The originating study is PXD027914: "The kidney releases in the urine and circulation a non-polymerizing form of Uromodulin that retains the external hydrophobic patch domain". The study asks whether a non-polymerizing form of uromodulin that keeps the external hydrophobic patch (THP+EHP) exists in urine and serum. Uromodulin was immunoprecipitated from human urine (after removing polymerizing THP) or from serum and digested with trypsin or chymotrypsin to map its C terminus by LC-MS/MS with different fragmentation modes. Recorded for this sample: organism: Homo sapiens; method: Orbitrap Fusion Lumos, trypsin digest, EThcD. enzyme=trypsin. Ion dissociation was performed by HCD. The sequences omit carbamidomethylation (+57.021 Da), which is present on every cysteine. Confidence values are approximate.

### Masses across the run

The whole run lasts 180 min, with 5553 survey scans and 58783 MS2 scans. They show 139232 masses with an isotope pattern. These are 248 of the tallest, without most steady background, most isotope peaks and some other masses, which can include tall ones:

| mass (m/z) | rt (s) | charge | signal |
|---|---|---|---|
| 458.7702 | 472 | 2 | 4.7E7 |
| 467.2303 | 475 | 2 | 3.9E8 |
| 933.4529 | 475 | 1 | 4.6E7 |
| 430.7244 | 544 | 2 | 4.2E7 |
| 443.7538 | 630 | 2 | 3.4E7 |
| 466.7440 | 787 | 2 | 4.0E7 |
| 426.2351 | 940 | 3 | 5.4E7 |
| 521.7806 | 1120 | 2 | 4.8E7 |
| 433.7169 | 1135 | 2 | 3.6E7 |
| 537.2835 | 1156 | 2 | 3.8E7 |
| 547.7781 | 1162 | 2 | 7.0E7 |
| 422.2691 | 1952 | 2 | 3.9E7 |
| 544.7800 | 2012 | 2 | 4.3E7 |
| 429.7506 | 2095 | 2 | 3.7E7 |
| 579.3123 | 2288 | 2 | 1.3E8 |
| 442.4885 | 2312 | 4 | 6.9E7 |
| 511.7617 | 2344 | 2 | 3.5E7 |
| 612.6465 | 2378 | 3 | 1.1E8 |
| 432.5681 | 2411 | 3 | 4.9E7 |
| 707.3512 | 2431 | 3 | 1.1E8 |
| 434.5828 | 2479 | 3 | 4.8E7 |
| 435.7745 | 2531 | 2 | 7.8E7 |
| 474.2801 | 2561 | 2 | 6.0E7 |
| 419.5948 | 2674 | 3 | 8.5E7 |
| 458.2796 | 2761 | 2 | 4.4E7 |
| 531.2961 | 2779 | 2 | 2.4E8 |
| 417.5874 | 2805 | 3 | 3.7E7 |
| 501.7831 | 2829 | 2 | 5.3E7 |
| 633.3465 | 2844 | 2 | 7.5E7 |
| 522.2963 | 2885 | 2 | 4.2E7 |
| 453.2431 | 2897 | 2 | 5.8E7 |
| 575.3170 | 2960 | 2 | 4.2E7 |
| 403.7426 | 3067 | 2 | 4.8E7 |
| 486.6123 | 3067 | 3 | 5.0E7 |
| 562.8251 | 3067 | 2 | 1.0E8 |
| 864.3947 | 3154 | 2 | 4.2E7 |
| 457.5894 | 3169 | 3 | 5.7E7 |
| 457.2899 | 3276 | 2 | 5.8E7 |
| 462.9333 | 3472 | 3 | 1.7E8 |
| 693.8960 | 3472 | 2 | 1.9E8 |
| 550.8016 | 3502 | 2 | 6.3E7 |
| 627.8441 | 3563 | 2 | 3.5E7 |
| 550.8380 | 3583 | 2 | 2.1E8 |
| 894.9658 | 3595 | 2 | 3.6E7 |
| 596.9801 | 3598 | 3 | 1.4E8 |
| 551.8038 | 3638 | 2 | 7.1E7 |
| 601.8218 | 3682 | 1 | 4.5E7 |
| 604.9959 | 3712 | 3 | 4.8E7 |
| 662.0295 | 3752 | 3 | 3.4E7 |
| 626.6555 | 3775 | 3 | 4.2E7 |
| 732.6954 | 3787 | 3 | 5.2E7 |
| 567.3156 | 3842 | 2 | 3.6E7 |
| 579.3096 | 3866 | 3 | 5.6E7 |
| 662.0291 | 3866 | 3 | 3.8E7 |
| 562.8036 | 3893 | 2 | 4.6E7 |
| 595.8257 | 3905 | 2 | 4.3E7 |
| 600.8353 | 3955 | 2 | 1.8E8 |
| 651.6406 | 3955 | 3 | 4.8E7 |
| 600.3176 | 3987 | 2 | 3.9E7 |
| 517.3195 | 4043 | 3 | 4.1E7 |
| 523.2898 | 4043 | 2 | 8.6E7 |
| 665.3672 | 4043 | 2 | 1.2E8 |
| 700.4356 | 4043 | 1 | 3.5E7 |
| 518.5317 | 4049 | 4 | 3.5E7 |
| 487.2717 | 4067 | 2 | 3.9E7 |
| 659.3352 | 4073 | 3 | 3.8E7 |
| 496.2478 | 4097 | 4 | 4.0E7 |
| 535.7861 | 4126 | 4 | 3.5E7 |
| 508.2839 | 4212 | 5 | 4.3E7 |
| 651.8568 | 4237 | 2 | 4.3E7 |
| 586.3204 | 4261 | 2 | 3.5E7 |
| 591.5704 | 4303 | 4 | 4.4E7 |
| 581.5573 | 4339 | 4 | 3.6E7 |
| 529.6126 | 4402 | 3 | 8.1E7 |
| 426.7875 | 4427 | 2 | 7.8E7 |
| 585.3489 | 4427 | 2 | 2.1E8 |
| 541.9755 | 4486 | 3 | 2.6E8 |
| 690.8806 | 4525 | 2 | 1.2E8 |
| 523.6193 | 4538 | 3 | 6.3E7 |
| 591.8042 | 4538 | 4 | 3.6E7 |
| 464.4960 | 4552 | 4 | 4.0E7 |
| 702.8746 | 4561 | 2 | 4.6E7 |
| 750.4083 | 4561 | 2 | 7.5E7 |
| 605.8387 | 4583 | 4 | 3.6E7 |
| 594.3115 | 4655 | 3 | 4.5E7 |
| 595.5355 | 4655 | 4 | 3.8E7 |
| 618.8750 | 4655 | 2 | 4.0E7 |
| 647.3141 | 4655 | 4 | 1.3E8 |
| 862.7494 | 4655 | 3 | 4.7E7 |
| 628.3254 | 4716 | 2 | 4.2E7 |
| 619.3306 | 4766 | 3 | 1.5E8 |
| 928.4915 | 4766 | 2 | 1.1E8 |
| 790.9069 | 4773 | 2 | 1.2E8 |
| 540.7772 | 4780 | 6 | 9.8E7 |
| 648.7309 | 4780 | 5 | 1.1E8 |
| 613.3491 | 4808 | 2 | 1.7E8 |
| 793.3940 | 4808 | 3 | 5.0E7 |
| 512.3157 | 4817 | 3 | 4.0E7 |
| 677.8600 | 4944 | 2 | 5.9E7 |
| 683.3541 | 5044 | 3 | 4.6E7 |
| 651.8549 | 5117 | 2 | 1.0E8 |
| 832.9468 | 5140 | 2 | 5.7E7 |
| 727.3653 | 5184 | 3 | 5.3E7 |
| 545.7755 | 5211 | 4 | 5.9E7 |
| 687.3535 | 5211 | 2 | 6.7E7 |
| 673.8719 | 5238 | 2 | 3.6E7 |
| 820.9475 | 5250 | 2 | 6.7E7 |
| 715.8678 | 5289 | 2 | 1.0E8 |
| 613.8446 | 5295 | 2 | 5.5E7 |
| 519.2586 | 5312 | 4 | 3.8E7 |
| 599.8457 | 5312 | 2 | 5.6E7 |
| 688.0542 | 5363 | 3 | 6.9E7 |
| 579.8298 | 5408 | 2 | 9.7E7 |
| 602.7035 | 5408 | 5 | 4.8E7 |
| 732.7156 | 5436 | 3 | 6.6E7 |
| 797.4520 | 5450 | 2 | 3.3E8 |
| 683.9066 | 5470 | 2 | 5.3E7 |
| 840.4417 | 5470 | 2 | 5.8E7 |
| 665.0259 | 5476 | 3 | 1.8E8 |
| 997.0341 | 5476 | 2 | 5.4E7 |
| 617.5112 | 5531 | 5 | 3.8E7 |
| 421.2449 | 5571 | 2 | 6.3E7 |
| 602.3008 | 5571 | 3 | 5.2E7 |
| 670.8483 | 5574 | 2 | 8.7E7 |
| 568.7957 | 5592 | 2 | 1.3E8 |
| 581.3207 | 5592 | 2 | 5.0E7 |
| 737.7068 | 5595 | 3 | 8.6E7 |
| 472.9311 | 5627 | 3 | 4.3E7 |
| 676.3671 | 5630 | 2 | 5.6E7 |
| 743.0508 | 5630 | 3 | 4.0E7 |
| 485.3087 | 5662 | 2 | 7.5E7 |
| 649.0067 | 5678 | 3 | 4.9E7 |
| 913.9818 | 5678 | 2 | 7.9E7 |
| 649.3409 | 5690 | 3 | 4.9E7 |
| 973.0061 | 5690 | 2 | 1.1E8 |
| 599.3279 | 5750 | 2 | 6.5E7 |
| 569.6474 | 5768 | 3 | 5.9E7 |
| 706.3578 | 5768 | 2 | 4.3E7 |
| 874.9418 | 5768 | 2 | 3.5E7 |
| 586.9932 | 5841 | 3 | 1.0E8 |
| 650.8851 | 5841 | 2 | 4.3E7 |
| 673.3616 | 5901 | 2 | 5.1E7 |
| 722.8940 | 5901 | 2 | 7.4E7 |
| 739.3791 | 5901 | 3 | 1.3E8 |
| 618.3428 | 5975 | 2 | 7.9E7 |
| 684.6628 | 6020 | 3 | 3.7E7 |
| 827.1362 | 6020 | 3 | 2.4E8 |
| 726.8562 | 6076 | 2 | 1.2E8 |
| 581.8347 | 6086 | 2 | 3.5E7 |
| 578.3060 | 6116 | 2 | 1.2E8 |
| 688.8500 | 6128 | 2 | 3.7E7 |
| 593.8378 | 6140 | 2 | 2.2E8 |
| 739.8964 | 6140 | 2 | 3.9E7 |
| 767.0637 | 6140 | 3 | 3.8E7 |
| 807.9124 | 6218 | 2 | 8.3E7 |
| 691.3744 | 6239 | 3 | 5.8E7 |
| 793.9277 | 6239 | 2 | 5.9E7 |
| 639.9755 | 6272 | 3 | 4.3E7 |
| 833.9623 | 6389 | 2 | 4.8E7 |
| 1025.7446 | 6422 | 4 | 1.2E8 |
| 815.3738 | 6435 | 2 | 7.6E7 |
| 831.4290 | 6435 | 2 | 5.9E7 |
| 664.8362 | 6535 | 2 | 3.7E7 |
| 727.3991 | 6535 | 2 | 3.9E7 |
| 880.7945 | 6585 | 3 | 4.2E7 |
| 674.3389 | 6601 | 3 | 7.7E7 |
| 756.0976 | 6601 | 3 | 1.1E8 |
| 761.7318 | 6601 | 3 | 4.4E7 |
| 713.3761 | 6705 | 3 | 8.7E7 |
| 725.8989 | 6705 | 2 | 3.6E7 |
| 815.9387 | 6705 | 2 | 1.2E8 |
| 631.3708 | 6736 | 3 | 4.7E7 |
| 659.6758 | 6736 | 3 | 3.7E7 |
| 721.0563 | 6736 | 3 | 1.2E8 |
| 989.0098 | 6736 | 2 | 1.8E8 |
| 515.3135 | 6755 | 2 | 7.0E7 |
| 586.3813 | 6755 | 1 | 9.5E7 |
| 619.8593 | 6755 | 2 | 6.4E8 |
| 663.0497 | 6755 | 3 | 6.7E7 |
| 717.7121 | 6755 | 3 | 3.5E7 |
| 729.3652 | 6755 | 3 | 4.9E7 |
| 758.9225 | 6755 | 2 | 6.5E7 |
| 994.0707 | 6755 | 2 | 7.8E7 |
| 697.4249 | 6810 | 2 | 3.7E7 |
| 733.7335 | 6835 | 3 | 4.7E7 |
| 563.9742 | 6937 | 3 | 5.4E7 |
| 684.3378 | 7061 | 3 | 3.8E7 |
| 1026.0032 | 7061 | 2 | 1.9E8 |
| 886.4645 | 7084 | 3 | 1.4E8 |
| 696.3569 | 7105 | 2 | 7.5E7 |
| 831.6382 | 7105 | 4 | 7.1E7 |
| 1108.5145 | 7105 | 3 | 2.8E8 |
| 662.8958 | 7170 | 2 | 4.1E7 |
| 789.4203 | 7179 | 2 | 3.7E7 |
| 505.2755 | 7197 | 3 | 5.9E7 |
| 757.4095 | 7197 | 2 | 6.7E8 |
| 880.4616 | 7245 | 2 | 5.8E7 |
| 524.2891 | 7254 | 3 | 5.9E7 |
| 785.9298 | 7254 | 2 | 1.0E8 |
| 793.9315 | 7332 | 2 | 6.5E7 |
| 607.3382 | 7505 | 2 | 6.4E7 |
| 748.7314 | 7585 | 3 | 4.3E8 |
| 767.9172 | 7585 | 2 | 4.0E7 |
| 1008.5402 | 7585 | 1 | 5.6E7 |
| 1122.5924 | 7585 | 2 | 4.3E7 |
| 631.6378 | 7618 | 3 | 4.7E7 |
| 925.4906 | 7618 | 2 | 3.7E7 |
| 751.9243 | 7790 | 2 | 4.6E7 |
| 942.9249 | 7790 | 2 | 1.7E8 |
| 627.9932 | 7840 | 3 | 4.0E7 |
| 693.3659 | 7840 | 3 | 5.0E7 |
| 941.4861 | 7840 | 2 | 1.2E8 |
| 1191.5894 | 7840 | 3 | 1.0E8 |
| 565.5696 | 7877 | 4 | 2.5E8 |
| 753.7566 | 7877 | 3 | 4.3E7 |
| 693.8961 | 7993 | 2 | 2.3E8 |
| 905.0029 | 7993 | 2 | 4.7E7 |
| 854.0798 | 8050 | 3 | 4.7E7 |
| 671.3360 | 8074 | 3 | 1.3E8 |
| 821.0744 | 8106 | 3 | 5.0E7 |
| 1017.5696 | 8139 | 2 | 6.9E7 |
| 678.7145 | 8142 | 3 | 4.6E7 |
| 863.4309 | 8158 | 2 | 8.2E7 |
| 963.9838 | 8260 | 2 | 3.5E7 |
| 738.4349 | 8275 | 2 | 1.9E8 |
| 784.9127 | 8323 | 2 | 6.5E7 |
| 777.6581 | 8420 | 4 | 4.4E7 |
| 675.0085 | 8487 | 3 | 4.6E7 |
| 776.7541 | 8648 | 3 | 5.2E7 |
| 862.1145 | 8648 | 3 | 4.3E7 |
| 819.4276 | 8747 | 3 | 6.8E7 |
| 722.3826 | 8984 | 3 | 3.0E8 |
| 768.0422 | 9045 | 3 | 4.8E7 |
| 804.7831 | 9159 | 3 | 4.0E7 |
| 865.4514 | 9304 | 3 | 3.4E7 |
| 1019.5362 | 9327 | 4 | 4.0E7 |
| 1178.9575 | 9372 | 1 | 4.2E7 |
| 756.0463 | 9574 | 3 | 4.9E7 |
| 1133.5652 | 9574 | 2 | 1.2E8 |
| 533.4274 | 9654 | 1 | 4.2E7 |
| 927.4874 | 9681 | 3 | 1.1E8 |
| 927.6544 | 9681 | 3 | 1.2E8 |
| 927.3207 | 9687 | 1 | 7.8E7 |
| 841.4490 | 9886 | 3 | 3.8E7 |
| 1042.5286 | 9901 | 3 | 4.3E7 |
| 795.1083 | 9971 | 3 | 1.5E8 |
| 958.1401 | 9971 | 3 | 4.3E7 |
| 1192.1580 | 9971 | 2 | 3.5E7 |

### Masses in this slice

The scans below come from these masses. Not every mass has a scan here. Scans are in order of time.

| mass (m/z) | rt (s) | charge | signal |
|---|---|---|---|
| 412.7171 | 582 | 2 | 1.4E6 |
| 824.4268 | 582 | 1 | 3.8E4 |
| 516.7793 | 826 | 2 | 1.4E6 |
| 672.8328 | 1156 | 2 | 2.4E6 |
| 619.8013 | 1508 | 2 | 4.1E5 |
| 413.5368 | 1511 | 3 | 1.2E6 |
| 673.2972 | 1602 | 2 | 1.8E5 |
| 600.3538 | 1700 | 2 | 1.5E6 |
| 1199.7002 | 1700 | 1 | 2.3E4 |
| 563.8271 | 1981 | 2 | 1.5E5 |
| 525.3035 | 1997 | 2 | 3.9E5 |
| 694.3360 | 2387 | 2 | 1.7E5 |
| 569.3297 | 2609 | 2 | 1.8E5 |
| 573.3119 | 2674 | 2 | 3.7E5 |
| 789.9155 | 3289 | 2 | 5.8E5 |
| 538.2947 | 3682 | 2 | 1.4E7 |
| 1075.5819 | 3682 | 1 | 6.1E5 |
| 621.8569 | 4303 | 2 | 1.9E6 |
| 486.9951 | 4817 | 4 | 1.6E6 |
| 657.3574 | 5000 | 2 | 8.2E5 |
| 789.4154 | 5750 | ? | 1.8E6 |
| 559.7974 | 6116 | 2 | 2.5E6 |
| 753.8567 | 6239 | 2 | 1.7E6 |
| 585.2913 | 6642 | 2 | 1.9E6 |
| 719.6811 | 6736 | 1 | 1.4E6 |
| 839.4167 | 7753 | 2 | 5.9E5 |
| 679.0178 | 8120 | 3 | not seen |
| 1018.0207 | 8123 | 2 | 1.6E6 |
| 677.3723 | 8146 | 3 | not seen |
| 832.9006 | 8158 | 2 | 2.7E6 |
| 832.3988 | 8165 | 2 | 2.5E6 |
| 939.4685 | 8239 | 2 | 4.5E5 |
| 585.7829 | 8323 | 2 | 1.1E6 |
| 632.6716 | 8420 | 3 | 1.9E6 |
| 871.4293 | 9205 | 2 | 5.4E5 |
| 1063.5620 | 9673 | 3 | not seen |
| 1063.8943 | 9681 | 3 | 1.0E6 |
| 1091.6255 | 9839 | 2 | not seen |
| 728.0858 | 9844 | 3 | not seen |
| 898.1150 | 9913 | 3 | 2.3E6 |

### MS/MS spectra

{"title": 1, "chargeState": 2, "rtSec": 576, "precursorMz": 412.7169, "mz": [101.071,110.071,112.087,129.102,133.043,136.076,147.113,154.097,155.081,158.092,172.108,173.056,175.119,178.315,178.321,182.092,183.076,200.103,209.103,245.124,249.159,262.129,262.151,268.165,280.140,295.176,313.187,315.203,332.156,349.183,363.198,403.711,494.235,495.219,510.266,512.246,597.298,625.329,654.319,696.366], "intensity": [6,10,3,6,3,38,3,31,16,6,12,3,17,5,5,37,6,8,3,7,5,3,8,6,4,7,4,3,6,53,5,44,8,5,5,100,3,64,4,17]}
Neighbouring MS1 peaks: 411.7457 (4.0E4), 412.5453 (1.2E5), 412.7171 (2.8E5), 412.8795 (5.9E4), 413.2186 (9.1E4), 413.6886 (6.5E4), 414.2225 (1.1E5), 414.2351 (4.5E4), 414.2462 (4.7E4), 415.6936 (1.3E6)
Annotated peaks: 101.07: a1, 112.09: imm R-NH3, 136.08: imm Y, 158.09: y1-NH3, 172.11: a2, 175.12: y1, 182.09: b2-H2O, 183.08: b2-NH3, 200.10: b2, 245.12: y2-NH3, 262.15: y2, 295.18: b3-H2O, 313.19: b3, 332.16: y3-NH3, 349.18: y3, 403.71: precursor-H2O++, 494.24: y4-H2O, 495.22: y4-NH3, 512.25: y4, 625.33: y5, 696.37: y6
Shortlist:
#1 QAIYSSR | 99%
Looks chimeric with: DGGSFSTR [z=2] - 173.06: b2, 363.20: y3, 510.27: y4, 597.30: y5, 654.32: y6

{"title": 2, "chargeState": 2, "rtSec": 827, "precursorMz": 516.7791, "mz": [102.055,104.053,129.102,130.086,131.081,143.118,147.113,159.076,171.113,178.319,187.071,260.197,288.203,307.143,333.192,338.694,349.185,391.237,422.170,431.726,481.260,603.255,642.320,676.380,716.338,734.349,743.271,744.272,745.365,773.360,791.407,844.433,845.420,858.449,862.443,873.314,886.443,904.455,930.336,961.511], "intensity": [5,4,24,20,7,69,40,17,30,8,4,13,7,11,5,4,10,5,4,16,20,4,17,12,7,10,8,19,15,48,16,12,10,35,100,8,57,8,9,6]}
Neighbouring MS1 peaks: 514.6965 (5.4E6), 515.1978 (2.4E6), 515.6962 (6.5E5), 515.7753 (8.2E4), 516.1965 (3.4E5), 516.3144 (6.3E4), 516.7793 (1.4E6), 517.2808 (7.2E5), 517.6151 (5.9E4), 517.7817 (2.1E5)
Annotated peaks: 102.06: imm E, 104.05: imm M, 129.10: y1-H2O, 130.09: y1-NH3, 143.12: a2, 147.11: y1, 159.08: int. AD-CO, 171.11: b2, 187.07: int. AD, 260.20: y2, 338.69: y5++, 391.24: y3, 431.73: y7++, 481.26: y8++, 642.32: b6, 676.38: y5, 745.37: a7, 773.36: b7, 791.41: y6, 844.43: y7-H2O, 845.42: y7-NH3, 858.45: a8, 862.44: y7, 886.44: b8, 961.51: y8
Shortlist:
#1 AVADREMLK | 99%

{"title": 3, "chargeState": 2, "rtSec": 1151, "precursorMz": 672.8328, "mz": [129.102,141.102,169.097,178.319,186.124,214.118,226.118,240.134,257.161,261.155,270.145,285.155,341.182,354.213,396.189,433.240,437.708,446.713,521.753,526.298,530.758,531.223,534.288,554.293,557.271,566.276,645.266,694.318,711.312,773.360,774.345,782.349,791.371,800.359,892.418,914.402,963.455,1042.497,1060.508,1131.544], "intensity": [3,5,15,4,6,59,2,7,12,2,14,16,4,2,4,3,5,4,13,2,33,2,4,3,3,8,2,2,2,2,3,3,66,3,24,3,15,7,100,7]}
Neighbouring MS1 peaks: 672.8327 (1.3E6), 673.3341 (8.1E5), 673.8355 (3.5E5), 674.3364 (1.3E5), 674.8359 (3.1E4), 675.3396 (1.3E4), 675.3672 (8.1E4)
Annotated peaks: 129.10: y1-H2O, 141.10: int. AP-CO, 169.10: int. AP, 186.12: a3, 214.12: b3, 240.13: int. APA, 257.16: a4, 261.16: y2, 270.15: int. PAT, 285.16: b4, 341.18: int. APAT, 396.19: y7++, 433.24: y4, 437.71: y8-H2O++, 446.71: y8++, 521.75: y10-H2O++, 526.30: a7, 530.76: y10++, 531.22: int. PCTTA, 534.29: y5, 554.29: b7, 557.27: y11-H2O++, 566.28: y11++, 645.27: int. PCTTAN, 694.32: y6, 773.36: y7-H2O, 774.35: y7-NH3, 791.37: y7, 892.42: y8, 963.46: y9, 1042.50: y10-H2O, 1060.51: y10, 1131.54: y11
Shortlist:
#1 GGVAPATPCTTANK | 99%

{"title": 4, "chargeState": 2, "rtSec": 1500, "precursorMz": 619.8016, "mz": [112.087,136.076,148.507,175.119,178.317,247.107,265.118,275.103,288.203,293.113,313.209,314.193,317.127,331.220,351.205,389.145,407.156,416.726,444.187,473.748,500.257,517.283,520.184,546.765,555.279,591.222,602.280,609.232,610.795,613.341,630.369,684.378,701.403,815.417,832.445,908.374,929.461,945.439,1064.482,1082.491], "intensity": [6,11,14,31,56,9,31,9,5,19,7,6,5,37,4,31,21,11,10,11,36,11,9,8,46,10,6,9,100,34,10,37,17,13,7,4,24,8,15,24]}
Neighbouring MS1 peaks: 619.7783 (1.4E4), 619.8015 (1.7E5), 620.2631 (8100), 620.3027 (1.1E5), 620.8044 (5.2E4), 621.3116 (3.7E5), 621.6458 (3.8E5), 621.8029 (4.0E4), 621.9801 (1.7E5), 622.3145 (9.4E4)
Annotated peaks: 112.09: imm R-NH3, 136.08: imm Y, 175.12: y1, 265.12: a2, 275.10: b2-H2O, 293.11: b2, 313.21: y2-H2O, 314.19: y2-NH3, 317.13: int. NMA, 331.22: y2, 351.21: y6++, 389.15: b3-H2O, 407.16: b3, 416.73: y7++, 473.75: y8++, 500.26: y4-NH3, 517.28: y4, 520.18: b4-H2O, 546.77: y9-NH3++, 555.28: y9++, 591.22: b5-H2O, 609.23: b5, 610.80: precursor-H2O++, 613.34: y5-NH3, 630.37: y5, 684.38: y6-NH3, 701.40: y6, 815.42: y7-NH3, 832.45: y7, 908.37: b8, 929.46: y8-NH3, 1064.48: b9
Shortlist:
#1 EYNMALGERR | 99%

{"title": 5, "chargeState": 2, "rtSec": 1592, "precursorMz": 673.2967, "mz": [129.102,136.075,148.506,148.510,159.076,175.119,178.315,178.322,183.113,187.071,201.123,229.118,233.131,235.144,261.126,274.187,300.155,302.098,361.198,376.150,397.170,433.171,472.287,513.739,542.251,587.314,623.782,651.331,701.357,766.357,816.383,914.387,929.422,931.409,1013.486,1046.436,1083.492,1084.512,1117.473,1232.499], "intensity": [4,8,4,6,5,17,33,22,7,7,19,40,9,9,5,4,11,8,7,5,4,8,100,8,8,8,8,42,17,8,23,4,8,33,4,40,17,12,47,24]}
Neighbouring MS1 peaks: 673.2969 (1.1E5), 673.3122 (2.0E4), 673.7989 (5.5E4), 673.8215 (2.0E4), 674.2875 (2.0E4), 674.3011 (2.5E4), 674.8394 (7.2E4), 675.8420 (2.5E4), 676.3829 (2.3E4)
Annotated peaks: 159.08: int. DA-CO, 175.12: y1, 187.07: int. DA, 201.12: a2, 229.12: b2, 274.19: y2, 300.16: b3, 302.10: int. DAD, 397.17: b4-H2O, 472.29: y4, 587.31: y5, 701.36: y6, 816.38: y7, 914.39: y8-NH3, 931.41: y8, 1046.44: y9, 1117.47: y10, 1232.50: y11
Shortlist:
#1 LDADDDNDPTVR | 99%

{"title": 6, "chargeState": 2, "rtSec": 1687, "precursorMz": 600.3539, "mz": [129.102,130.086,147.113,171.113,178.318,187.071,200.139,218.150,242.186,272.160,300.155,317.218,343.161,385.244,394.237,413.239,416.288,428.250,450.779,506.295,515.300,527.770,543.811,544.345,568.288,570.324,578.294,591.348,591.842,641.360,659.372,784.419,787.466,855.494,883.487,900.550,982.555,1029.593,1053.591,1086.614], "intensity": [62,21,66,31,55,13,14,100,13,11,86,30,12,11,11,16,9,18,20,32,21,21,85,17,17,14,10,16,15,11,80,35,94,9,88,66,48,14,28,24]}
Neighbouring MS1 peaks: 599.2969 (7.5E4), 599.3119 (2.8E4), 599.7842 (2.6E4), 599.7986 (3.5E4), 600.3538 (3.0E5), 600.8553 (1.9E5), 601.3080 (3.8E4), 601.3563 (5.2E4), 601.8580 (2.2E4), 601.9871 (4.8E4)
Annotated peaks: 129.10: y1-H2O, 130.09: y1-NH3, 147.11: y1, 171.11: b2, 187.07: int. GE, 200.14: y2-H2O, 218.15: y2, 242.19: int. LK, 272.16: a3, 300.16: b3, 317.22: y3, 343.16: int. DQV, 385.24: a4, 394.24: y7++, 413.24: b4, 416.29: y4, 428.25: int. GELK, 450.78: y8++, 506.30: y9-H2O++, 515.30: y9++, 543.81: y10++, 544.35: y5, 591.35: precursor-H2O++, 591.84: precursor-NH3++, 641.36: y6-H2O, 659.37: y6, 784.42: b7, 787.47: y7, 855.49: a8, 883.49: b8, 900.55: y8, 982.56: b9, 1029.59: y9, 1053.59: b10, 1086.61: y10
Shortlist:
#1 LGELKDQVVAK | 99%

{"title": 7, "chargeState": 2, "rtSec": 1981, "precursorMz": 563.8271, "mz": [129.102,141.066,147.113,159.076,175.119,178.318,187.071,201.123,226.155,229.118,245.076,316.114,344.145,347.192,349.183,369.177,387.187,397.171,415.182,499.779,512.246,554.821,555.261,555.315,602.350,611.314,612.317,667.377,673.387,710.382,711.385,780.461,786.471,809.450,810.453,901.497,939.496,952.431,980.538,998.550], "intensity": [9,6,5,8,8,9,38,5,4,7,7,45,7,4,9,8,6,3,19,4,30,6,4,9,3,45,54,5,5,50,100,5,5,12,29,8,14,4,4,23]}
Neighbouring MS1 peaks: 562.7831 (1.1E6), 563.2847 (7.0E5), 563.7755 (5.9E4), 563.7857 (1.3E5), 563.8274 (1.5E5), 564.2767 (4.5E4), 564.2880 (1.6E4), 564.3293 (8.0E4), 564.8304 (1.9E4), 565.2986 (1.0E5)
Annotated peaks: 129.10: y1-H2O, 147.11: y1, 226.16: b2, 347.19: y3, 499.78: y10++, 554.82: precursor-H2O++, 555.32: precursor-NH3++, 602.35: y6, 667.38: b7, 673.39: y7, 780.46: b8, 786.47: y8, 901.50: y9, 980.54: b10, 998.55: y10
Shortlist:
#1 KPDLAAAIAEK | 90%

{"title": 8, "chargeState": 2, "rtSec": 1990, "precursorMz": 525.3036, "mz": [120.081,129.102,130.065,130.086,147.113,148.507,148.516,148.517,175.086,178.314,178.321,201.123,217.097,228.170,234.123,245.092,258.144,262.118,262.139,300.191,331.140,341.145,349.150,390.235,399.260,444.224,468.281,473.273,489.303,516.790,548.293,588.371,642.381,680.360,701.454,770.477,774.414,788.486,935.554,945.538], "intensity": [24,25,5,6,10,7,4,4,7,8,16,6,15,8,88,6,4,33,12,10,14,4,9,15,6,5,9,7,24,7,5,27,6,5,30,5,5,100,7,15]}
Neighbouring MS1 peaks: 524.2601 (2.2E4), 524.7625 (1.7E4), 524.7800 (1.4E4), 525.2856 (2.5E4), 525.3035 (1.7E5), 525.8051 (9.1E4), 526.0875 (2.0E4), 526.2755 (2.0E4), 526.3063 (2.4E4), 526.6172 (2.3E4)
Annotated peaks: 120.08: imm F, 129.10: y1-H2O, 130.09: y1-NH3, 147.11: y1, 201.12: int. SL, 228.17: int. VK, 234.12: a2, 245.09: b2-NH3, 262.12: b2, 262.14: y2, 300.19: int. SLV, 331.14: b3-H2O, 349.15: b3, 390.24: y3, 399.26: int. SLVV, 444.22: b4-H2O, 468.28: y8++, 489.30: y4, 516.79: precursor-NH3++, 588.37: y5, 701.45: y6, 770.48: y7-H2O, 788.49: y7, 935.55: y8
Shortlist:
#1 NFSLVVKDK | 99%

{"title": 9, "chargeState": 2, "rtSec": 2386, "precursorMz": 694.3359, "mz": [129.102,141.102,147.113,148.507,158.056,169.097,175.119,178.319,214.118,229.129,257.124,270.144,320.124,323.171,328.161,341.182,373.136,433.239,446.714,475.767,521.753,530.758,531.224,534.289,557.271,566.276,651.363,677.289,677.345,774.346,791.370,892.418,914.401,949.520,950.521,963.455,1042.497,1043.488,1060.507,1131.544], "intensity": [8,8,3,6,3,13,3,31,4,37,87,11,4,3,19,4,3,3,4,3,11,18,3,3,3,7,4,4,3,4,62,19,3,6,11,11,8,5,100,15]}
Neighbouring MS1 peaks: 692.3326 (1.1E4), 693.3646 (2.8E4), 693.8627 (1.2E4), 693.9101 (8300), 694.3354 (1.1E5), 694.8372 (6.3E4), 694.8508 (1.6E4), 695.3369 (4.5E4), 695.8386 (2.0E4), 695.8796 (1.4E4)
Compared with scan 3, the neutral mass is about 43.01 Da heavier. Shared peaks include scan 3's y7, y8, y8++, y9, y10, y10++, y11 and y11++. Moved by the same mass: that scan's b3 to 257.12, b4 to 328.16.
Annotated peaks: 129.10: y1-H2O, 141.10: int. AP-CO, 147.11: y1, 158.06: b2, 169.10: int. AP, 229.13: a3, 257.12: b3, 270.14: int. PAT, 328.16: b4, 341.18: int. APAT, 433.24: y4, 446.71: y8++, 521.75: y10-H2O++, 530.76: y10++, 531.22: int. PCTTA, 534.29: y5, 557.27: y11-H2O++, 566.28: y11++, 677.29: y6-NH3, 774.35: y7-NH3, 791.37: y7, 892.42: y8, 963.46: y9, 1042.50: y10-H2O, 1043.49: y10-NH3, 1060.51: y10, 1131.54: y11
Shortlist:
#1 [+43.0058]-GGVAPATPCTTANK | 85%

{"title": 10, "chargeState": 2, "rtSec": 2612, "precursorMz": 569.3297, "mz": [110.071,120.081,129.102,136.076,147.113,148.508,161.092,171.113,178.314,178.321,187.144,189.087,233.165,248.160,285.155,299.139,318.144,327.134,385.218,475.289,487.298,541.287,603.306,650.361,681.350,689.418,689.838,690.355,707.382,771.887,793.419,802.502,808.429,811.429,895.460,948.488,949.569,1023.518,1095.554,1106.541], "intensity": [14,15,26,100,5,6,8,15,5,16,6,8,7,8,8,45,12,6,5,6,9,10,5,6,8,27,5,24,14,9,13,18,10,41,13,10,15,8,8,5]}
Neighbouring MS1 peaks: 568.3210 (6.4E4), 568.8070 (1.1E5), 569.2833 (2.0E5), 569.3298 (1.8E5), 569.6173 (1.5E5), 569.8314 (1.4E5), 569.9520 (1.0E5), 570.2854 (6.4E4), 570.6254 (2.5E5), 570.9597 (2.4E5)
Annotated peaks: 120.08: imm F, 129.10: y1-H2O, 147.11: y1, 161.09: a2, 189.09: b2, 318.14: b3-H2O, 475.29: y8++, 689.42: y6, 802.50: y7, 949.57: y8
Shortlist:
#1 TSFISEVVKK | 90%

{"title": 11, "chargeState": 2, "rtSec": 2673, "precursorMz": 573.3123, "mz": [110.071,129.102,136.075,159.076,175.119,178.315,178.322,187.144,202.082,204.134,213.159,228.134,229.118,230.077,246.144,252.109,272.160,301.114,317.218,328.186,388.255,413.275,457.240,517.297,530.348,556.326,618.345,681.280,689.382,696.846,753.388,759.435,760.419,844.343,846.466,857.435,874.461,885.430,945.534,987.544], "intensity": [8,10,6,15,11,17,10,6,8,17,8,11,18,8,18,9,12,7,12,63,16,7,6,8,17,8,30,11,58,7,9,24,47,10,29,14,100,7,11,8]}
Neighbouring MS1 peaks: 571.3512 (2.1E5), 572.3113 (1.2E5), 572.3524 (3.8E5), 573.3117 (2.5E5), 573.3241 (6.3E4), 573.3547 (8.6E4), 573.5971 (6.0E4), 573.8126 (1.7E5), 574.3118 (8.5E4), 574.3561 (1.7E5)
Annotated peaks: 129.10: y1-H2O, 159.08: b2, 204.13: y2, 228.13: int. IN, 272.16: b3, 317.22: y3, 388.26: y4, 457.24: b5, 517.30: y5, 618.35: y6, 689.38: y7, 760.42: y8, 857.44: y9-NH3, 874.46: y9, 987.54: y10
Shortlist:
#1 TGINAATEALGK | 99%

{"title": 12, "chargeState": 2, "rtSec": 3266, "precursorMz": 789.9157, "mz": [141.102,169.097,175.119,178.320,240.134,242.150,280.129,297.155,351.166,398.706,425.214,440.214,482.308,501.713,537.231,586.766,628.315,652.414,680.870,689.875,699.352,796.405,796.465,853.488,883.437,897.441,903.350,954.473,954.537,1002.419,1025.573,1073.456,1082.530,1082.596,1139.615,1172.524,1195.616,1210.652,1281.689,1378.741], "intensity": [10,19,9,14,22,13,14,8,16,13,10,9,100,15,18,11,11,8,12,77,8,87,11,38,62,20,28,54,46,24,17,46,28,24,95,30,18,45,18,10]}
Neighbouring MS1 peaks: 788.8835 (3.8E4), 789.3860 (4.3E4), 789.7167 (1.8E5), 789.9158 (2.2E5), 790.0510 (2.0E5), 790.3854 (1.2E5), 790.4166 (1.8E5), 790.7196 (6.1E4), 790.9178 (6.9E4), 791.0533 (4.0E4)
Annotated peaks: 141.10: int. AP-CO, 169.10: int. AP, 175.12: y1, 240.13: int. APA, 280.13: b3-H2O, 297.16: int. PAAG, 351.17: b4-H2O, 425.21: int. PAAGGA, 440.21: b5, 482.31: y4, 652.41: y6, 680.87: y16-H2O++, 689.88: y16++, 796.47: y8, 853.49: y9, 954.54: y10, 1025.57: y11, 1082.60: y12, 1139.62: y13, 1210.65: y14, 1281.69: y15, 1378.74: y16
Shortlist:
#1 EAPAAGGATGGSGIPPIR | 99%

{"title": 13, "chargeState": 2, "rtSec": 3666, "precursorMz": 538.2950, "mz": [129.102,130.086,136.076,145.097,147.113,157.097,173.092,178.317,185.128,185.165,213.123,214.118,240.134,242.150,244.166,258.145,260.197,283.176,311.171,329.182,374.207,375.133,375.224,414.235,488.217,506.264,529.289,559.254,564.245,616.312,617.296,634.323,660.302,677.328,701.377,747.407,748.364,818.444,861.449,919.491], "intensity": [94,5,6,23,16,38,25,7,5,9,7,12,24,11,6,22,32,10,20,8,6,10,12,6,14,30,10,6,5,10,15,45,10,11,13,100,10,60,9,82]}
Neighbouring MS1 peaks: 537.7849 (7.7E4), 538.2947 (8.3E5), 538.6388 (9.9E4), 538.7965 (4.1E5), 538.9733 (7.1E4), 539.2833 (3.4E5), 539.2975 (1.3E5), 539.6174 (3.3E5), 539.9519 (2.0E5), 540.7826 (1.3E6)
Annotated peaks: 129.10: a2, 130.09: y1-NH3, 145.10: int. TA-CO, 147.11: y1, 157.10: b2, 173.09: int. TA, 185.13: int. AL, 240.13: b3-H2O, 242.15: int. LQ, 258.15: b3, 260.20: y2, 311.17: b4-H2O, 329.18: b4, 374.21: y6++, 375.13: int. QMD, 375.22: y3, 414.24: int. TALQ, 488.22: int. LQMD, 506.26: y4, 529.29: precursor-H2O++, 616.31: y5-H2O, 617.30: y5-NH3, 634.32: y5, 747.41: y6, 818.44: y7, 919.49: y8
Shortlist:
#1 GVTALQMDIK | 99%

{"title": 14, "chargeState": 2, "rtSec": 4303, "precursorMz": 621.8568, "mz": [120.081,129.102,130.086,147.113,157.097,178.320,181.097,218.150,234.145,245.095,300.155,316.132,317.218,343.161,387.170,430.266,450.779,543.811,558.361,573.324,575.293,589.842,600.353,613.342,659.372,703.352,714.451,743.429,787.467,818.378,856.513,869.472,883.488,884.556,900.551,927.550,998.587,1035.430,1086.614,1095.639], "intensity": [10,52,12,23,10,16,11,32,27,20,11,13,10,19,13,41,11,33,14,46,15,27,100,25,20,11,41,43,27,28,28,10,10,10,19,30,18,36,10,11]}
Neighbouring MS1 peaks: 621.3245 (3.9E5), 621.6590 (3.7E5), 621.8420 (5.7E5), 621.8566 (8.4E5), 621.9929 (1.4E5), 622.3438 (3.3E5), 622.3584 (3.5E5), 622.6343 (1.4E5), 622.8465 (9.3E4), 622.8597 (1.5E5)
Against scan 6, this peptide measures about 43.01 Da heavier. Recurring here: that scan's y2, y3, y6, y7, y8, y8++, y10 and y10++. Moved by the same mass: scan 6's b3 to 343.16.
Annotated peaks: 129.10: a1, 130.09: y1-NH3, 147.11: y1, 157.10: b1, 218.15: y2, 300.16: int. GEL, 317.22: y3, 343.16: b3, 450.78: y8++, 543.81: y10++, 613.34: precursor-NH3++, 659.37: y6, 787.47: y7, 900.55: y8, 1086.61: y10
Shortlist:
#1 [+43.0058]-LGELKDQVVAK | 90%

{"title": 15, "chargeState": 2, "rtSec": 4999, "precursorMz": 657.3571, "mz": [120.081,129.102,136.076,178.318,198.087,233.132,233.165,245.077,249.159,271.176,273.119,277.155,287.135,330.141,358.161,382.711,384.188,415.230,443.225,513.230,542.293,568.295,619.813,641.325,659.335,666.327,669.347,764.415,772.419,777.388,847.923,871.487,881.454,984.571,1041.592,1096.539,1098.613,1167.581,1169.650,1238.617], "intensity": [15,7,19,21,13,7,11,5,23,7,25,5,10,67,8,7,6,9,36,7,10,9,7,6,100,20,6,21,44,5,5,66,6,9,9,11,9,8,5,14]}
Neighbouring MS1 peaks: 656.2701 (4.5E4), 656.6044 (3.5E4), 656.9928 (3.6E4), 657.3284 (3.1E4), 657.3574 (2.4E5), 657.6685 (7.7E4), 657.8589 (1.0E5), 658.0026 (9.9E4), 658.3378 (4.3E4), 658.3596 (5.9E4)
Annotated peaks: 129.10: y1-H2O, 198.09: b2-H2O, 273.12: b3, 287.14: int. GSAA, 330.14: b4, 384.19: int. PGSAA, 415.23: a5, 443.23: b5, 513.23: int. PGSAAE, 542.29: b6, 641.33: y7-H2O, 659.34: y7, 772.42: y8, 871.49: y9, 984.57: y10, 1041.59: y11, 1098.61: y12, 1169.65: y13
Shortlist:
#1 [+43.0058]-TAGGIVLPGSAAEK | 90%

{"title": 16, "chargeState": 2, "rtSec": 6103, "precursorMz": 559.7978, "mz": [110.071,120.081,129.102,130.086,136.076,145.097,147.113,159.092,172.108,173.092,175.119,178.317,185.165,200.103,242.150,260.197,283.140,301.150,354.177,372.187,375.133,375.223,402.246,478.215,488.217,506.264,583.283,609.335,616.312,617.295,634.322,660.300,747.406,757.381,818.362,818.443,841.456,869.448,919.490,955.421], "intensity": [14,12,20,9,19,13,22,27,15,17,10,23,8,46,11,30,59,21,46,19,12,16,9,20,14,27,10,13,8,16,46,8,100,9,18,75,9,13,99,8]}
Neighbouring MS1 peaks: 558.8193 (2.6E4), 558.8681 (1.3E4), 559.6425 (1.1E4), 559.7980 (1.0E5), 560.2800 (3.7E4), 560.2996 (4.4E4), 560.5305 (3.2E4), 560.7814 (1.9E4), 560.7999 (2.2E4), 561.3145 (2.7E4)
Compared with scan 13, the neutral mass is about 43.01 Da heavier. Shared peaks include that scan's y1, y2, y3, y4, y5, y6, y7 and y8. Shifted by that mass: scan 13's b2 to 200.10, b3 to 301.15, b4 to 372.19.
Annotated peaks: 129.10: y1-H2O, 130.09: y1-NH3, 145.10: int. TA-CO, 147.11: y1, 172.11: a2, 173.09: int. TA, 200.10: b2, 242.15: int. LQ, 260.20: y2, 283.14: b3-H2O, 301.15: b3, 354.18: b4-H2O, 372.19: b4, 375.13: int. QMD, 375.22: y3, 488.22: int. LQMD, 506.26: y4, 616.31: y5-H2O, 617.30: y5-NH3, 634.32: y5, 747.41: y6, 818.44: y7, 919.49: y8
Shortlist:
#1 [+43.0058]-GVTALQMDIK | 90%

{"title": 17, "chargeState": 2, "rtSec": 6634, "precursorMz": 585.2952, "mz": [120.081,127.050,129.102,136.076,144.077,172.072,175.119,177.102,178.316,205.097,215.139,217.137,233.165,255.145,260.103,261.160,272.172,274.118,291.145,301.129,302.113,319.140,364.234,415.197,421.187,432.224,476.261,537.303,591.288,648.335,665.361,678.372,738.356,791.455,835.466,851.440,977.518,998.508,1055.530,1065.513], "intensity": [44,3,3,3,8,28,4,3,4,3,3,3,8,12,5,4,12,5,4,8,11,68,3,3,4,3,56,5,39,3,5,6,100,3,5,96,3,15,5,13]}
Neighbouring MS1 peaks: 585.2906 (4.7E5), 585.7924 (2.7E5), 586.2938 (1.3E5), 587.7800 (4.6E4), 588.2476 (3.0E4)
Annotated peaks: 120.08: imm F, 144.08: a2, 172.07: b2, 175.12: y1, 177.10: int. GF-CO, 205.10: int. GF, 233.17: int. FL-CO, 255.15: y2-NH3, 261.16: int. FL, 272.17: y2, 291.15: a3, 301.13: b3-H2O, 302.11: b3-NH3, 319.14: b3, 415.20: b4-NH3, 432.22: b4, 476.26: y4, 591.29: y5, 738.36: y6, 851.44: y7, 998.51: y8, 1055.53: y9
Shortlist:
#1 NGFLFDGFPR | 90%

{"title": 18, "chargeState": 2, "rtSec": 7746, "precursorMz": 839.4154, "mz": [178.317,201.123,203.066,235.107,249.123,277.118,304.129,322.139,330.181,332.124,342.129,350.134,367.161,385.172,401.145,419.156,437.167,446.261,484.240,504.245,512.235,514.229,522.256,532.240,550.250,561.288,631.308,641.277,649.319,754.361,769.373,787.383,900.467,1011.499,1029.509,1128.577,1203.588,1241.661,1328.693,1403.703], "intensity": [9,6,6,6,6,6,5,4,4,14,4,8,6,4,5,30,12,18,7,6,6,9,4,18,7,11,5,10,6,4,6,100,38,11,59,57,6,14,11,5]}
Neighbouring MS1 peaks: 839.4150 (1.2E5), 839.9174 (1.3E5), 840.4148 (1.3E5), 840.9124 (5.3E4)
Annotated peaks: 201.12: int. SL, 203.07: b2, 235.11: int. SF, 322.14: a3, 332.12: b3-H2O, 342.13: int. PED, 350.13: b3, 419.16: b4-H2O, 437.17: b4, 446.26: y4, 512.24: int. PEDGL, 522.26: a5, 532.24: b5-H2O, 550.25: b5, 561.29: y5, 631.31: b6-H2O, 641.28: int. PEDGLE, 649.32: b6, 769.37: y7-H2O, 787.38: y7, 900.47: y8, 1011.50: y9-H2O, 1029.51: y9, 1128.58: y10, 1241.66: y11, 1328.69: y12
Shortlist:
#1 DSFSLVELPEDGLEK | 99%

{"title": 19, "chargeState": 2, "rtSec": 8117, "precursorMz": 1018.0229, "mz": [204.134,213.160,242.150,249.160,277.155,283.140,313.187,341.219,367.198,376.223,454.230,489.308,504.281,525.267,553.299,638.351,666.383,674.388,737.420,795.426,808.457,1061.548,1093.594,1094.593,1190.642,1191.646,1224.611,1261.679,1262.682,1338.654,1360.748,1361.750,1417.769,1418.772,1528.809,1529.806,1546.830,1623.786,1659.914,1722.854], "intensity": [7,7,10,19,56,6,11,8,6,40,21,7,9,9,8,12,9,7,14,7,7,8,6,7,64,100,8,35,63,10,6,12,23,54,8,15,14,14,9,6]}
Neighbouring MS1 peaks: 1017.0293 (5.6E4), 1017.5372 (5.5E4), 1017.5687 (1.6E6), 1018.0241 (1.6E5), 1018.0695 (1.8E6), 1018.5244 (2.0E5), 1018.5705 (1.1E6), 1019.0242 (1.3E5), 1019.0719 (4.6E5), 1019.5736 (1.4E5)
Annotated peaks: 313.19: b3, 504.28: y4, 1061.55: y9, 1224.61: y10, 1338.65: y11, 1623.79: y14, 1722.85: y15
Shortlist:
#1 ALQVGDLNYDLDTLEVTR | 90%
Looks chimeric with: YLVLQGVAPGQLELVSYGK [z=2] - 204.13: y2, 277.16: b2, 367.20: y3, 376.22: b3, 454.23: y4, 489.31: b4, 553.30: y5, 666.38: y6, 674.39: b6, 795.43: y7, 1093.59: y10, 1190.64: y11, 1261.68: y12, 1360.75: y13, 1417.77: y14

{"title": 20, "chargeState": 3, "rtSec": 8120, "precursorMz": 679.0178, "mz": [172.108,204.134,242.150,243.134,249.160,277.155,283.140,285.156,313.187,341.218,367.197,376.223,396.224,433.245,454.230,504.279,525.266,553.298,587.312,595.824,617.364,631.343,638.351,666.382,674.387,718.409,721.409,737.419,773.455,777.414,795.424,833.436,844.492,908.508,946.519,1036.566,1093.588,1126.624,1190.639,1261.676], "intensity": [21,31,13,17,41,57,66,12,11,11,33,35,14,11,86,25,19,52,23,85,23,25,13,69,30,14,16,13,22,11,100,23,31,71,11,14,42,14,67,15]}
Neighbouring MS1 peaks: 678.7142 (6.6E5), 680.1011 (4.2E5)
Annotated peaks: 313.19: b3, 504.28: y4, 617.36: y5, 718.41: y6, 833.44: y7, 946.52: y8
Shortlist:
#1 ALQVGDLNYDLDTLEVTR | 90%
Looks chimeric with: YLVLQGVAPGQLELVSYGK [z=3] - 204.13: y2, 277.16: b2, 367.20: y3, 376.22: b3, 454.23: y4, 553.30: y5, 666.38: y6, 674.39: b6, 773.46: b7, 795.42: y7, 844.49: b8, 908.51: y8, 1036.57: y9, 1093.59: y10, 1126.62: b11, 1190.64: y11, 1261.68: y12

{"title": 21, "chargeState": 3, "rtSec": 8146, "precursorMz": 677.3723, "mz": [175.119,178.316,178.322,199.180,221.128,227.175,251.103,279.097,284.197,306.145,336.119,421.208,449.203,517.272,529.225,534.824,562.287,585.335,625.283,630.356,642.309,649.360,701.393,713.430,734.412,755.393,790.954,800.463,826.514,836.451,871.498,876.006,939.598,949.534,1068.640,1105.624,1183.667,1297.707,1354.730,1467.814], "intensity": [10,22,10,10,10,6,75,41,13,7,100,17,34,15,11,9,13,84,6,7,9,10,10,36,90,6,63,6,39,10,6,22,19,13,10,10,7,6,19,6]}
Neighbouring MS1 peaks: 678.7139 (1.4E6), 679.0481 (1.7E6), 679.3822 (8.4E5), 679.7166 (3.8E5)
Annotated peaks: 175.12: y1, 199.18: int. LI-CO, 227.18: int. LI, 251.10: a2, 279.10: b2, 284.20: int. GLI, 336.12: b3, 421.21: a4, 449.20: b4, 534.82: y9++, 562.29: b5, 585.34: y5, 649.36: y11++, 713.43: y6, 734.41: y13++, 790.95: y14++, 826.51: y7, 876.01: y16++, 939.60: y8, 1068.64: y9, 1183.67: y10, 1297.71: y11, 1354.73: y12, 1467.81: y13
Shortlist:
#1 DYGLILGNDELLKPLAER selected as M+1 | 99%

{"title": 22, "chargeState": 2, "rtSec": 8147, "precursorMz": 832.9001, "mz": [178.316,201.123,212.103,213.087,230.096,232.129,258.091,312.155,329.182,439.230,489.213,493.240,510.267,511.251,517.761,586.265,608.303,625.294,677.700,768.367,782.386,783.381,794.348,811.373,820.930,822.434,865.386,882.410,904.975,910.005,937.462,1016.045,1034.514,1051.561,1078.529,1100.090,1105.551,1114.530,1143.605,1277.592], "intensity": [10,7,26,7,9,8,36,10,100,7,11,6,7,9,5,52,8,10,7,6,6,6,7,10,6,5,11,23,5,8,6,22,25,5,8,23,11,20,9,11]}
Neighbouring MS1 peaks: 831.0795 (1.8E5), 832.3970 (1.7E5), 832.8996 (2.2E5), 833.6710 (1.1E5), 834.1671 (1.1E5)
Annotated peaks: 212.10: b2, 230.10: int. PC-CO, 232.13: y2, 258.09: int. PC, 312.16: y3-NH3, 329.18: y3, 439.23: b4, 489.21: y4, 493.24: b5-NH3, 510.27: b5, 511.25: int. PNLAD, 586.27: y5, 625.29: b6, 782.39: y7, 783.38: a7, 794.35: b7-NH3, 811.37: b7, 865.39: b8-NH3, 882.41: b8, 1078.53: b10
Shortlist:
#1 NPNLADWAPVPCPNV selected as M+1 | 99%

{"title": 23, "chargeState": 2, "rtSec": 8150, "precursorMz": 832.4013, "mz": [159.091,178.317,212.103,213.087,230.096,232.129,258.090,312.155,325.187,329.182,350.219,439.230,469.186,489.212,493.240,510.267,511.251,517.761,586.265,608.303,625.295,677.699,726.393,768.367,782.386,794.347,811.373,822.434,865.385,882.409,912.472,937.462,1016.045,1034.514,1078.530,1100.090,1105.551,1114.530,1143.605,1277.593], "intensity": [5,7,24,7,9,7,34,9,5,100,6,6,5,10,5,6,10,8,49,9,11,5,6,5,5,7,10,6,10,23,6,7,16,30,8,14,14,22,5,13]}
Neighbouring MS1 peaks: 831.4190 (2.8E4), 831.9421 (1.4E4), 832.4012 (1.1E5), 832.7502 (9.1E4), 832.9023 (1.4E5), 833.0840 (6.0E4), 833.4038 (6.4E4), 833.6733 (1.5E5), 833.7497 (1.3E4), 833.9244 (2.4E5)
Annotated peaks: 159.09: imm W, 212.10: b2, 230.10: int. PC-CO, 232.13: y2, 258.09: int. PC, 312.16: y3-NH3, 325.19: int. PNL, 329.18: y3, 439.23: b4, 469.19: int. PCPN, 489.21: y4, 493.24: b5-NH3, 510.27: b5, 511.25: int. PNLAD, 586.27: y5, 625.30: b6, 782.39: y7, 794.35: b7-NH3, 811.37: b7, 865.39: b8-NH3, 882.41: b8, 1078.53: b10
Shortlist:
#1 NPNLADWAPVPCPNV | 98%
Looks chimeric with: VLHVYNWSDYIAPDTIANFEK [z=3] - 350.22: b3, 608.30: y5, 726.39: b6, 822.43: y7, 912.47: b7, 937.46: y8, 1034.51: y9, 1105.55: y10, 1114.53: b9, 1277.59: b10

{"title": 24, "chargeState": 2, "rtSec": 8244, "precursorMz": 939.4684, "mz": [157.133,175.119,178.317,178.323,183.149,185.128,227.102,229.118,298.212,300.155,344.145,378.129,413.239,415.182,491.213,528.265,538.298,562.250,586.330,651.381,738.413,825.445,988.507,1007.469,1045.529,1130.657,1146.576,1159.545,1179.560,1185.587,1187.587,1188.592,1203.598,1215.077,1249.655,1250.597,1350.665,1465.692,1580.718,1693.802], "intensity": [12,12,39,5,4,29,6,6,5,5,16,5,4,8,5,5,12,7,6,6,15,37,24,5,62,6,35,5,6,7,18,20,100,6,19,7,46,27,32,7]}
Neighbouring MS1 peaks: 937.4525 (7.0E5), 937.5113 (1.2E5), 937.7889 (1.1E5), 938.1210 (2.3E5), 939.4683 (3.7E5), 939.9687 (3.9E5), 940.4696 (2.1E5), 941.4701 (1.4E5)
Annotated peaks: 157.13: a2, 175.12: y1, 185.13: b2, 229.12: int. LD, 298.21: b3, 300.16: int. ALD, 344.15: int. LDD, 378.13: int. DDF, 413.24: b4, 415.18: int. ALDD, 491.21: int. LDDF, 528.27: b5, 538.30: y4, 651.38: y5, 738.41: y6, 825.45: y7, 988.51: y8, 1045.53: y9, 1146.58: y10, 1185.59: y11-H2O, 1203.60: y11, 1350.67: y12, 1465.69: y13, 1580.72: y14, 1693.80: y15
Shortlist:
#1 LALDDFGTGYSSLSYLR | 85%
#2 LAIDDFGTGYSSLSYLR | 15%
Mass alone cannot separate the I and L versions.

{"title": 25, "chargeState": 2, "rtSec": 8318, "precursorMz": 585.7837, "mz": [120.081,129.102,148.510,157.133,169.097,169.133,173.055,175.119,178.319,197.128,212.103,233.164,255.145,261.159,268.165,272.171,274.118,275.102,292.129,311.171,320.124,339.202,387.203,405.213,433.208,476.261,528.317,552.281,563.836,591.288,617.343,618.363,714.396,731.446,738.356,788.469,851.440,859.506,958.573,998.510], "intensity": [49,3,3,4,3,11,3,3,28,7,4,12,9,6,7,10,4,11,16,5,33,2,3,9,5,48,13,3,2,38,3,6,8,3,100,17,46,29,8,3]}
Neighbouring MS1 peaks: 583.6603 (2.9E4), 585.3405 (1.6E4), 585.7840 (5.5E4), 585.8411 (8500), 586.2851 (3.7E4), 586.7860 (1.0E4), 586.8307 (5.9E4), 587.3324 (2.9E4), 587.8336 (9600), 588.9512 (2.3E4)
Compared with scan 17, the neutral mass is about 0.98 Da heavier. Shared peaks include that scan's y1, y2, y4, y5, y6, y7 and y8. Moved by the same mass: that scan's b3 to 320.12, b4 to 433.21.
Annotated peaks: 120.08: imm F, 173.06: b2, 175.12: y1, 233.16: int. FL-CO, 255.15: y2-NH3, 261.16: int. FL, 272.17: y2, 292.13: a3, 320.12: b3, 405.21: a4, 433.21: b4, 476.26: y4, 591.29: y5, 738.36: y6, 851.44: y7, 998.51: y8
Shortlist:
#1 N[+0.9840]GFLFDGFPR | 98%

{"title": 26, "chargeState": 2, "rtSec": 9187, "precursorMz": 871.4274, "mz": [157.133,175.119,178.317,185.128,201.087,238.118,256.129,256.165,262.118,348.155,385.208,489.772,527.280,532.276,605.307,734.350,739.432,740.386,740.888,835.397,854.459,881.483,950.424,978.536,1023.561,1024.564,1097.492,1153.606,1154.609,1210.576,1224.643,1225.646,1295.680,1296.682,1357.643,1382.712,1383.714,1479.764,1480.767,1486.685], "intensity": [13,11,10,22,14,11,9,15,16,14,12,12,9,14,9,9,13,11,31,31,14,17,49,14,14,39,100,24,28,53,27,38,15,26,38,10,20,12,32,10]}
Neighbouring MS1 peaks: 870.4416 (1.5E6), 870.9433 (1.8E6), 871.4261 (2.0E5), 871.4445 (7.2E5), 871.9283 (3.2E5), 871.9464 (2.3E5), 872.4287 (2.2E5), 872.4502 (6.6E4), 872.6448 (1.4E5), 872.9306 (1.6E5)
Annotated peaks: 157.13: a2, 175.12: y1, 185.13: b2, 201.09: int. AE, 256.17: b3, 348.16: int. AEF, 385.21: b4, 532.28: b5, 605.31: y5, 734.35: y6, 835.40: y7, 950.42: y8, 1097.49: y9, 1210.58: y10, 1357.64: y11, 1486.69: y12
Shortlist:
#1 ALAEFLFDTEEAMVR | 99%

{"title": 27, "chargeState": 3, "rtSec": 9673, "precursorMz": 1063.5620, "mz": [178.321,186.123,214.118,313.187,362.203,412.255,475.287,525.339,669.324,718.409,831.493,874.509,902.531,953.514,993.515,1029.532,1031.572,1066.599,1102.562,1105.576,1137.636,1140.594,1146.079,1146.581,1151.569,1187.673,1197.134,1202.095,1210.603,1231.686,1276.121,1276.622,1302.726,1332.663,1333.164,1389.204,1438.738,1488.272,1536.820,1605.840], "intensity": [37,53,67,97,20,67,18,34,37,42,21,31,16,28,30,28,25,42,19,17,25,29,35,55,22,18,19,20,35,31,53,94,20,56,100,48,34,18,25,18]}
Annotated peaks: 186.12: a2, 214.12: b2, 313.19: b3, 412.26: b4, 525.34: b5, 669.32: y5, 993.52: y19++, 1102.56: y21++, 1146.08: y22++, 1146.58: y22++ isotope, 1151.57: y10, 1202.10: y23-NH3++, 1210.60: y23++, 1276.12: y24++, 1276.62: y24++ isotope, 1332.66: y25++, 1333.16: y25++ isotope, 1389.20: y26++, 1438.74: y27++, 1488.27: y28++, 1605.84: y15
Shortlist:
#1 NVVVILMESFAGHSVGALGRPGNITPYFDK | 90%

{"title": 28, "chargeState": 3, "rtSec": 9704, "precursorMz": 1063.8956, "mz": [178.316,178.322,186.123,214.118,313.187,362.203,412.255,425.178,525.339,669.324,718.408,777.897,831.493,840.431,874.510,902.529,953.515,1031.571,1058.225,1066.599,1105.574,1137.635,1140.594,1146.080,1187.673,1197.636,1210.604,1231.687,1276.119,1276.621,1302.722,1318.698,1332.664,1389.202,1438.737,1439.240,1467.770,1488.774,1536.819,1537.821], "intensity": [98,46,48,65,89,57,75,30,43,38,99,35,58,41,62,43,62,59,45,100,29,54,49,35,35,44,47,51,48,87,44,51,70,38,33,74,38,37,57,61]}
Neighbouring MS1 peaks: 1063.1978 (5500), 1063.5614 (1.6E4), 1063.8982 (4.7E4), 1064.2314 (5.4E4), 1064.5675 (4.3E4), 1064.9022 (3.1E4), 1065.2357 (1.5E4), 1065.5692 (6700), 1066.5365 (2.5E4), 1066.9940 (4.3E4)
Annotated peaks: 186.12: a2, 214.12: b2, 313.19: b3, 412.26: b4, 525.34: b5, 669.32: y5, 1146.08: y22++, 1210.60: y23++, 1276.12: y24++, 1276.62: y24++ isotope, 1332.66: y25++, 1389.20: y26++, 1438.74: y27++, 1439.24: y27++ isotope, 1537.82: y29++
Shortlist:
#1 NVVVILMESFAGHSVGALGRPGNITPYFDK selected as M+1 | 90%

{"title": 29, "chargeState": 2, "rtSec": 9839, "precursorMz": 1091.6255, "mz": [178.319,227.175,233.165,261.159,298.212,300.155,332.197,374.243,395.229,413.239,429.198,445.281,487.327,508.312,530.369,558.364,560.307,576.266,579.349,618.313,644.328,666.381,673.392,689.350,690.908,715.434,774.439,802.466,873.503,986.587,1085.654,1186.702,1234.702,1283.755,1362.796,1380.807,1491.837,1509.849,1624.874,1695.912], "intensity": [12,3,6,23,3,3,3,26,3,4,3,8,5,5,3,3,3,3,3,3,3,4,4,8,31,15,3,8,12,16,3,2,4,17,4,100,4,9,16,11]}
Annotated peaks: 227.18: int. LL, 233.17: a2, 261.16: b2, 298.21: int. LLA, 300.16: int. LAD, 374.24: b3, 395.23: int. PPTV, 413.24: int. LLAD, 429.20: int. LADE, 445.28: int. FLLA, 487.33: b4, 508.31: int. PPTVI, 530.37: a5, 558.36: b5, 579.35: int. PPTVIA, 673.39: b6, 690.91: y14++, 715.43: y7, 802.47: y8, 873.50: y9, 986.59: y10, 1085.65: y11, 1186.70: y12, 1283.76: y13, 1362.80: y14-H2O, 1380.81: y14, 1491.84: y15-H2O, 1509.85: y15, 1624.87: y16, 1695.91: y17
Shortlist:
#1 LFLLADEPPTVIASPLSSALK | 99%

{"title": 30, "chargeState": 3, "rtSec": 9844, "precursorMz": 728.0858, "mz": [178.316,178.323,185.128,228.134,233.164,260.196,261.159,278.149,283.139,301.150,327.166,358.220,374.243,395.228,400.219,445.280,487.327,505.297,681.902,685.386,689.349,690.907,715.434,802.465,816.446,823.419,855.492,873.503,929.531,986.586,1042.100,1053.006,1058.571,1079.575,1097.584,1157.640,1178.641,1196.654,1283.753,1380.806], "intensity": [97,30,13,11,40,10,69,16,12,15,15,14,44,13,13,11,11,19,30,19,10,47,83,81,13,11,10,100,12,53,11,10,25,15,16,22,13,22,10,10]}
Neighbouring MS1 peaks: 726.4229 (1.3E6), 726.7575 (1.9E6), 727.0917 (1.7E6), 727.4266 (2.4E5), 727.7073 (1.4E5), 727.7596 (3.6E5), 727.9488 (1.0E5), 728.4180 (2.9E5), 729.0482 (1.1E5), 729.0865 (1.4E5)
The same neutral mass as scan 29, at another charge and at about the same time. Recurring here: scan 29's b4, y7, y8, y9, y10, y13, y14 and y14++.
Annotated peaks: 185.13: int. LA, 233.16: a2, 260.20: y2, 261.16: b2, 358.22: y7++, 374.24: b3, 395.23: int. PPTV, 445.28: int. FLLA, 487.33: b4, 505.30: y5, 681.90: y14-H2O++, 690.91: y14++, 715.43: y7, 802.47: y8, 855.49: y9-H2O, 873.50: y9, 986.59: y10, 1079.58: b10-H2O, 1097.58: b10, 1178.64: b11-H2O, 1196.65: b11, 1283.75: y13, 1380.81: y14
Shortlist:
#1 LFLLADEPPTVIASPLSSALK | 99%

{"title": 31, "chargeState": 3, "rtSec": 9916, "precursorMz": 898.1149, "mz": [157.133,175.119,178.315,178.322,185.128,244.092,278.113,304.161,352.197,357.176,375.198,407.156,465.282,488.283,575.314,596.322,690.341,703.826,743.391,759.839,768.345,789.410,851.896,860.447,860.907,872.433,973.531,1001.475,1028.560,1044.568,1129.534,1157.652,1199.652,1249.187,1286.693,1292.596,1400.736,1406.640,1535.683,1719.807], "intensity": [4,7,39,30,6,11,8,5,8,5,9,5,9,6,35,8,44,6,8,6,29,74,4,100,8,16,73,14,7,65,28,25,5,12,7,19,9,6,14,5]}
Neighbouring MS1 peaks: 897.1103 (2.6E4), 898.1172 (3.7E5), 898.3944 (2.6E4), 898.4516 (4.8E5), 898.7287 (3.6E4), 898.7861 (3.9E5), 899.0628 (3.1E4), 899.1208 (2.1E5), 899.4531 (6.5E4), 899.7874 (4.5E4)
Annotated peaks: 157.13: int. LA-CO, 175.12: y1, 185.13: int. LA, 244.09: int. NE, 278.11: int. YN, 304.16: y2, 352.20: b3, 357.18: int. NEL, 375.20: y3, 407.16: int. YNE, 465.28: b4, 488.28: y4, 575.31: y5, 596.32: b5, 690.34: y6, 703.83: b11++, 743.39: b6, 759.84: b12-NH3++, 768.35: b12++, 789.41: y7, 851.90: b14-NH3++, 860.45: y8, 872.43: b7, 973.53: y9, 1001.48: b8, 1044.57: y10, 1129.53: b9, 1157.65: y11, 1286.69: y12, 1292.60: b10, 1400.74: y13, 1406.64: b11, 1535.68: b12, 1719.81: b14
Shortlist:
#1 TLHLMFEEQYNELALAVDSIAER | 99%

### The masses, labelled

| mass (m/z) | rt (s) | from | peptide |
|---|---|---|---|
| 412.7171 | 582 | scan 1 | QAIYSSR |
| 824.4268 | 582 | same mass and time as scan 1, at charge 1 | QAIYSSR |
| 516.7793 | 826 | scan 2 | AVADREMLK |
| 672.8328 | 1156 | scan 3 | GGVAPATPCTTANK |
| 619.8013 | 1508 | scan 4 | EYNMALGERR |
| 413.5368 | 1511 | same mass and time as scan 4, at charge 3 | EYNMALGERR |
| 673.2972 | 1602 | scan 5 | LDADDDNDPTVR |
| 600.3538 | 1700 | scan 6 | LGELKDQVVAK |
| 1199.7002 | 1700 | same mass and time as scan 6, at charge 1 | LGELKDQVVAK |
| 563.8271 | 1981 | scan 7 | KPDLAAAIAEK |
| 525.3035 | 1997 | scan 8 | NFSLVVKDK |
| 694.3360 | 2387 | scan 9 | [+43.0058]-GGVAPATPCTTANK |
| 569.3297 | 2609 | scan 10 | TSFISEVVKK |
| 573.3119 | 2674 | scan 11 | TGINAATEALGK |
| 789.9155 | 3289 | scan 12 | EAPAAGGATGGSGIPPIR |
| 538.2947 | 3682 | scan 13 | GVTALQMDIK |
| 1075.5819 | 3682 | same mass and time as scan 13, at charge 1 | GVTALQMDIK |
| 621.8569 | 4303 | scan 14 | [+43.0058]-LGELKDQVVAK |
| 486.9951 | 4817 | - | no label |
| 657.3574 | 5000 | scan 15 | [+43.0058]-TAGGIVLPGSAAEK |
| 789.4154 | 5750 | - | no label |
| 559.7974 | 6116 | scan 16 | [+43.0058]-GVTALQMDIK |
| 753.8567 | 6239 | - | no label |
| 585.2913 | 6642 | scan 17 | NGFLFDGFPR |
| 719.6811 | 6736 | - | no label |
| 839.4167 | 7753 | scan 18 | DSFSLVELPEDGLEK |
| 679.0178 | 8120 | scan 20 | ALQVGDLNYDLDTLEVTR |
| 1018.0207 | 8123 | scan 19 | ALQVGDLNYDLDTLEVTR |
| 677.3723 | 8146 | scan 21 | DYGLILGNDELLKPLAER selected as M+1 |
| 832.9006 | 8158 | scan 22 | NPNLADWAPVPCPNV selected as M+1 |
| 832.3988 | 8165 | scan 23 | NPNLADWAPVPCPNV |
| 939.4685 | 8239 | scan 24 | LALDDFGTGYSSLSYLR |
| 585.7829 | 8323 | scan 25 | N[+0.9840]GFLFDGFPR |
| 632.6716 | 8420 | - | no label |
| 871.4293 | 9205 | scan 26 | ALAEFLFDTEEAMVR |
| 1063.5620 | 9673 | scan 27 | NVVVILMESFAGHSVGALGRPGNITPYFDK |
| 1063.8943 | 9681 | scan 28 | NVVVILMESFAGHSVGALGRPGNITPYFDK selected as M+1 |
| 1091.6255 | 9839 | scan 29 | LFLLADEPPTVIASPLSSALK |
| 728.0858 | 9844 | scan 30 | LFLLADEPPTVIASPLSSALK |
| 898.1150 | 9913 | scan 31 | TLHLMFEEQYNELALAVDSIAER |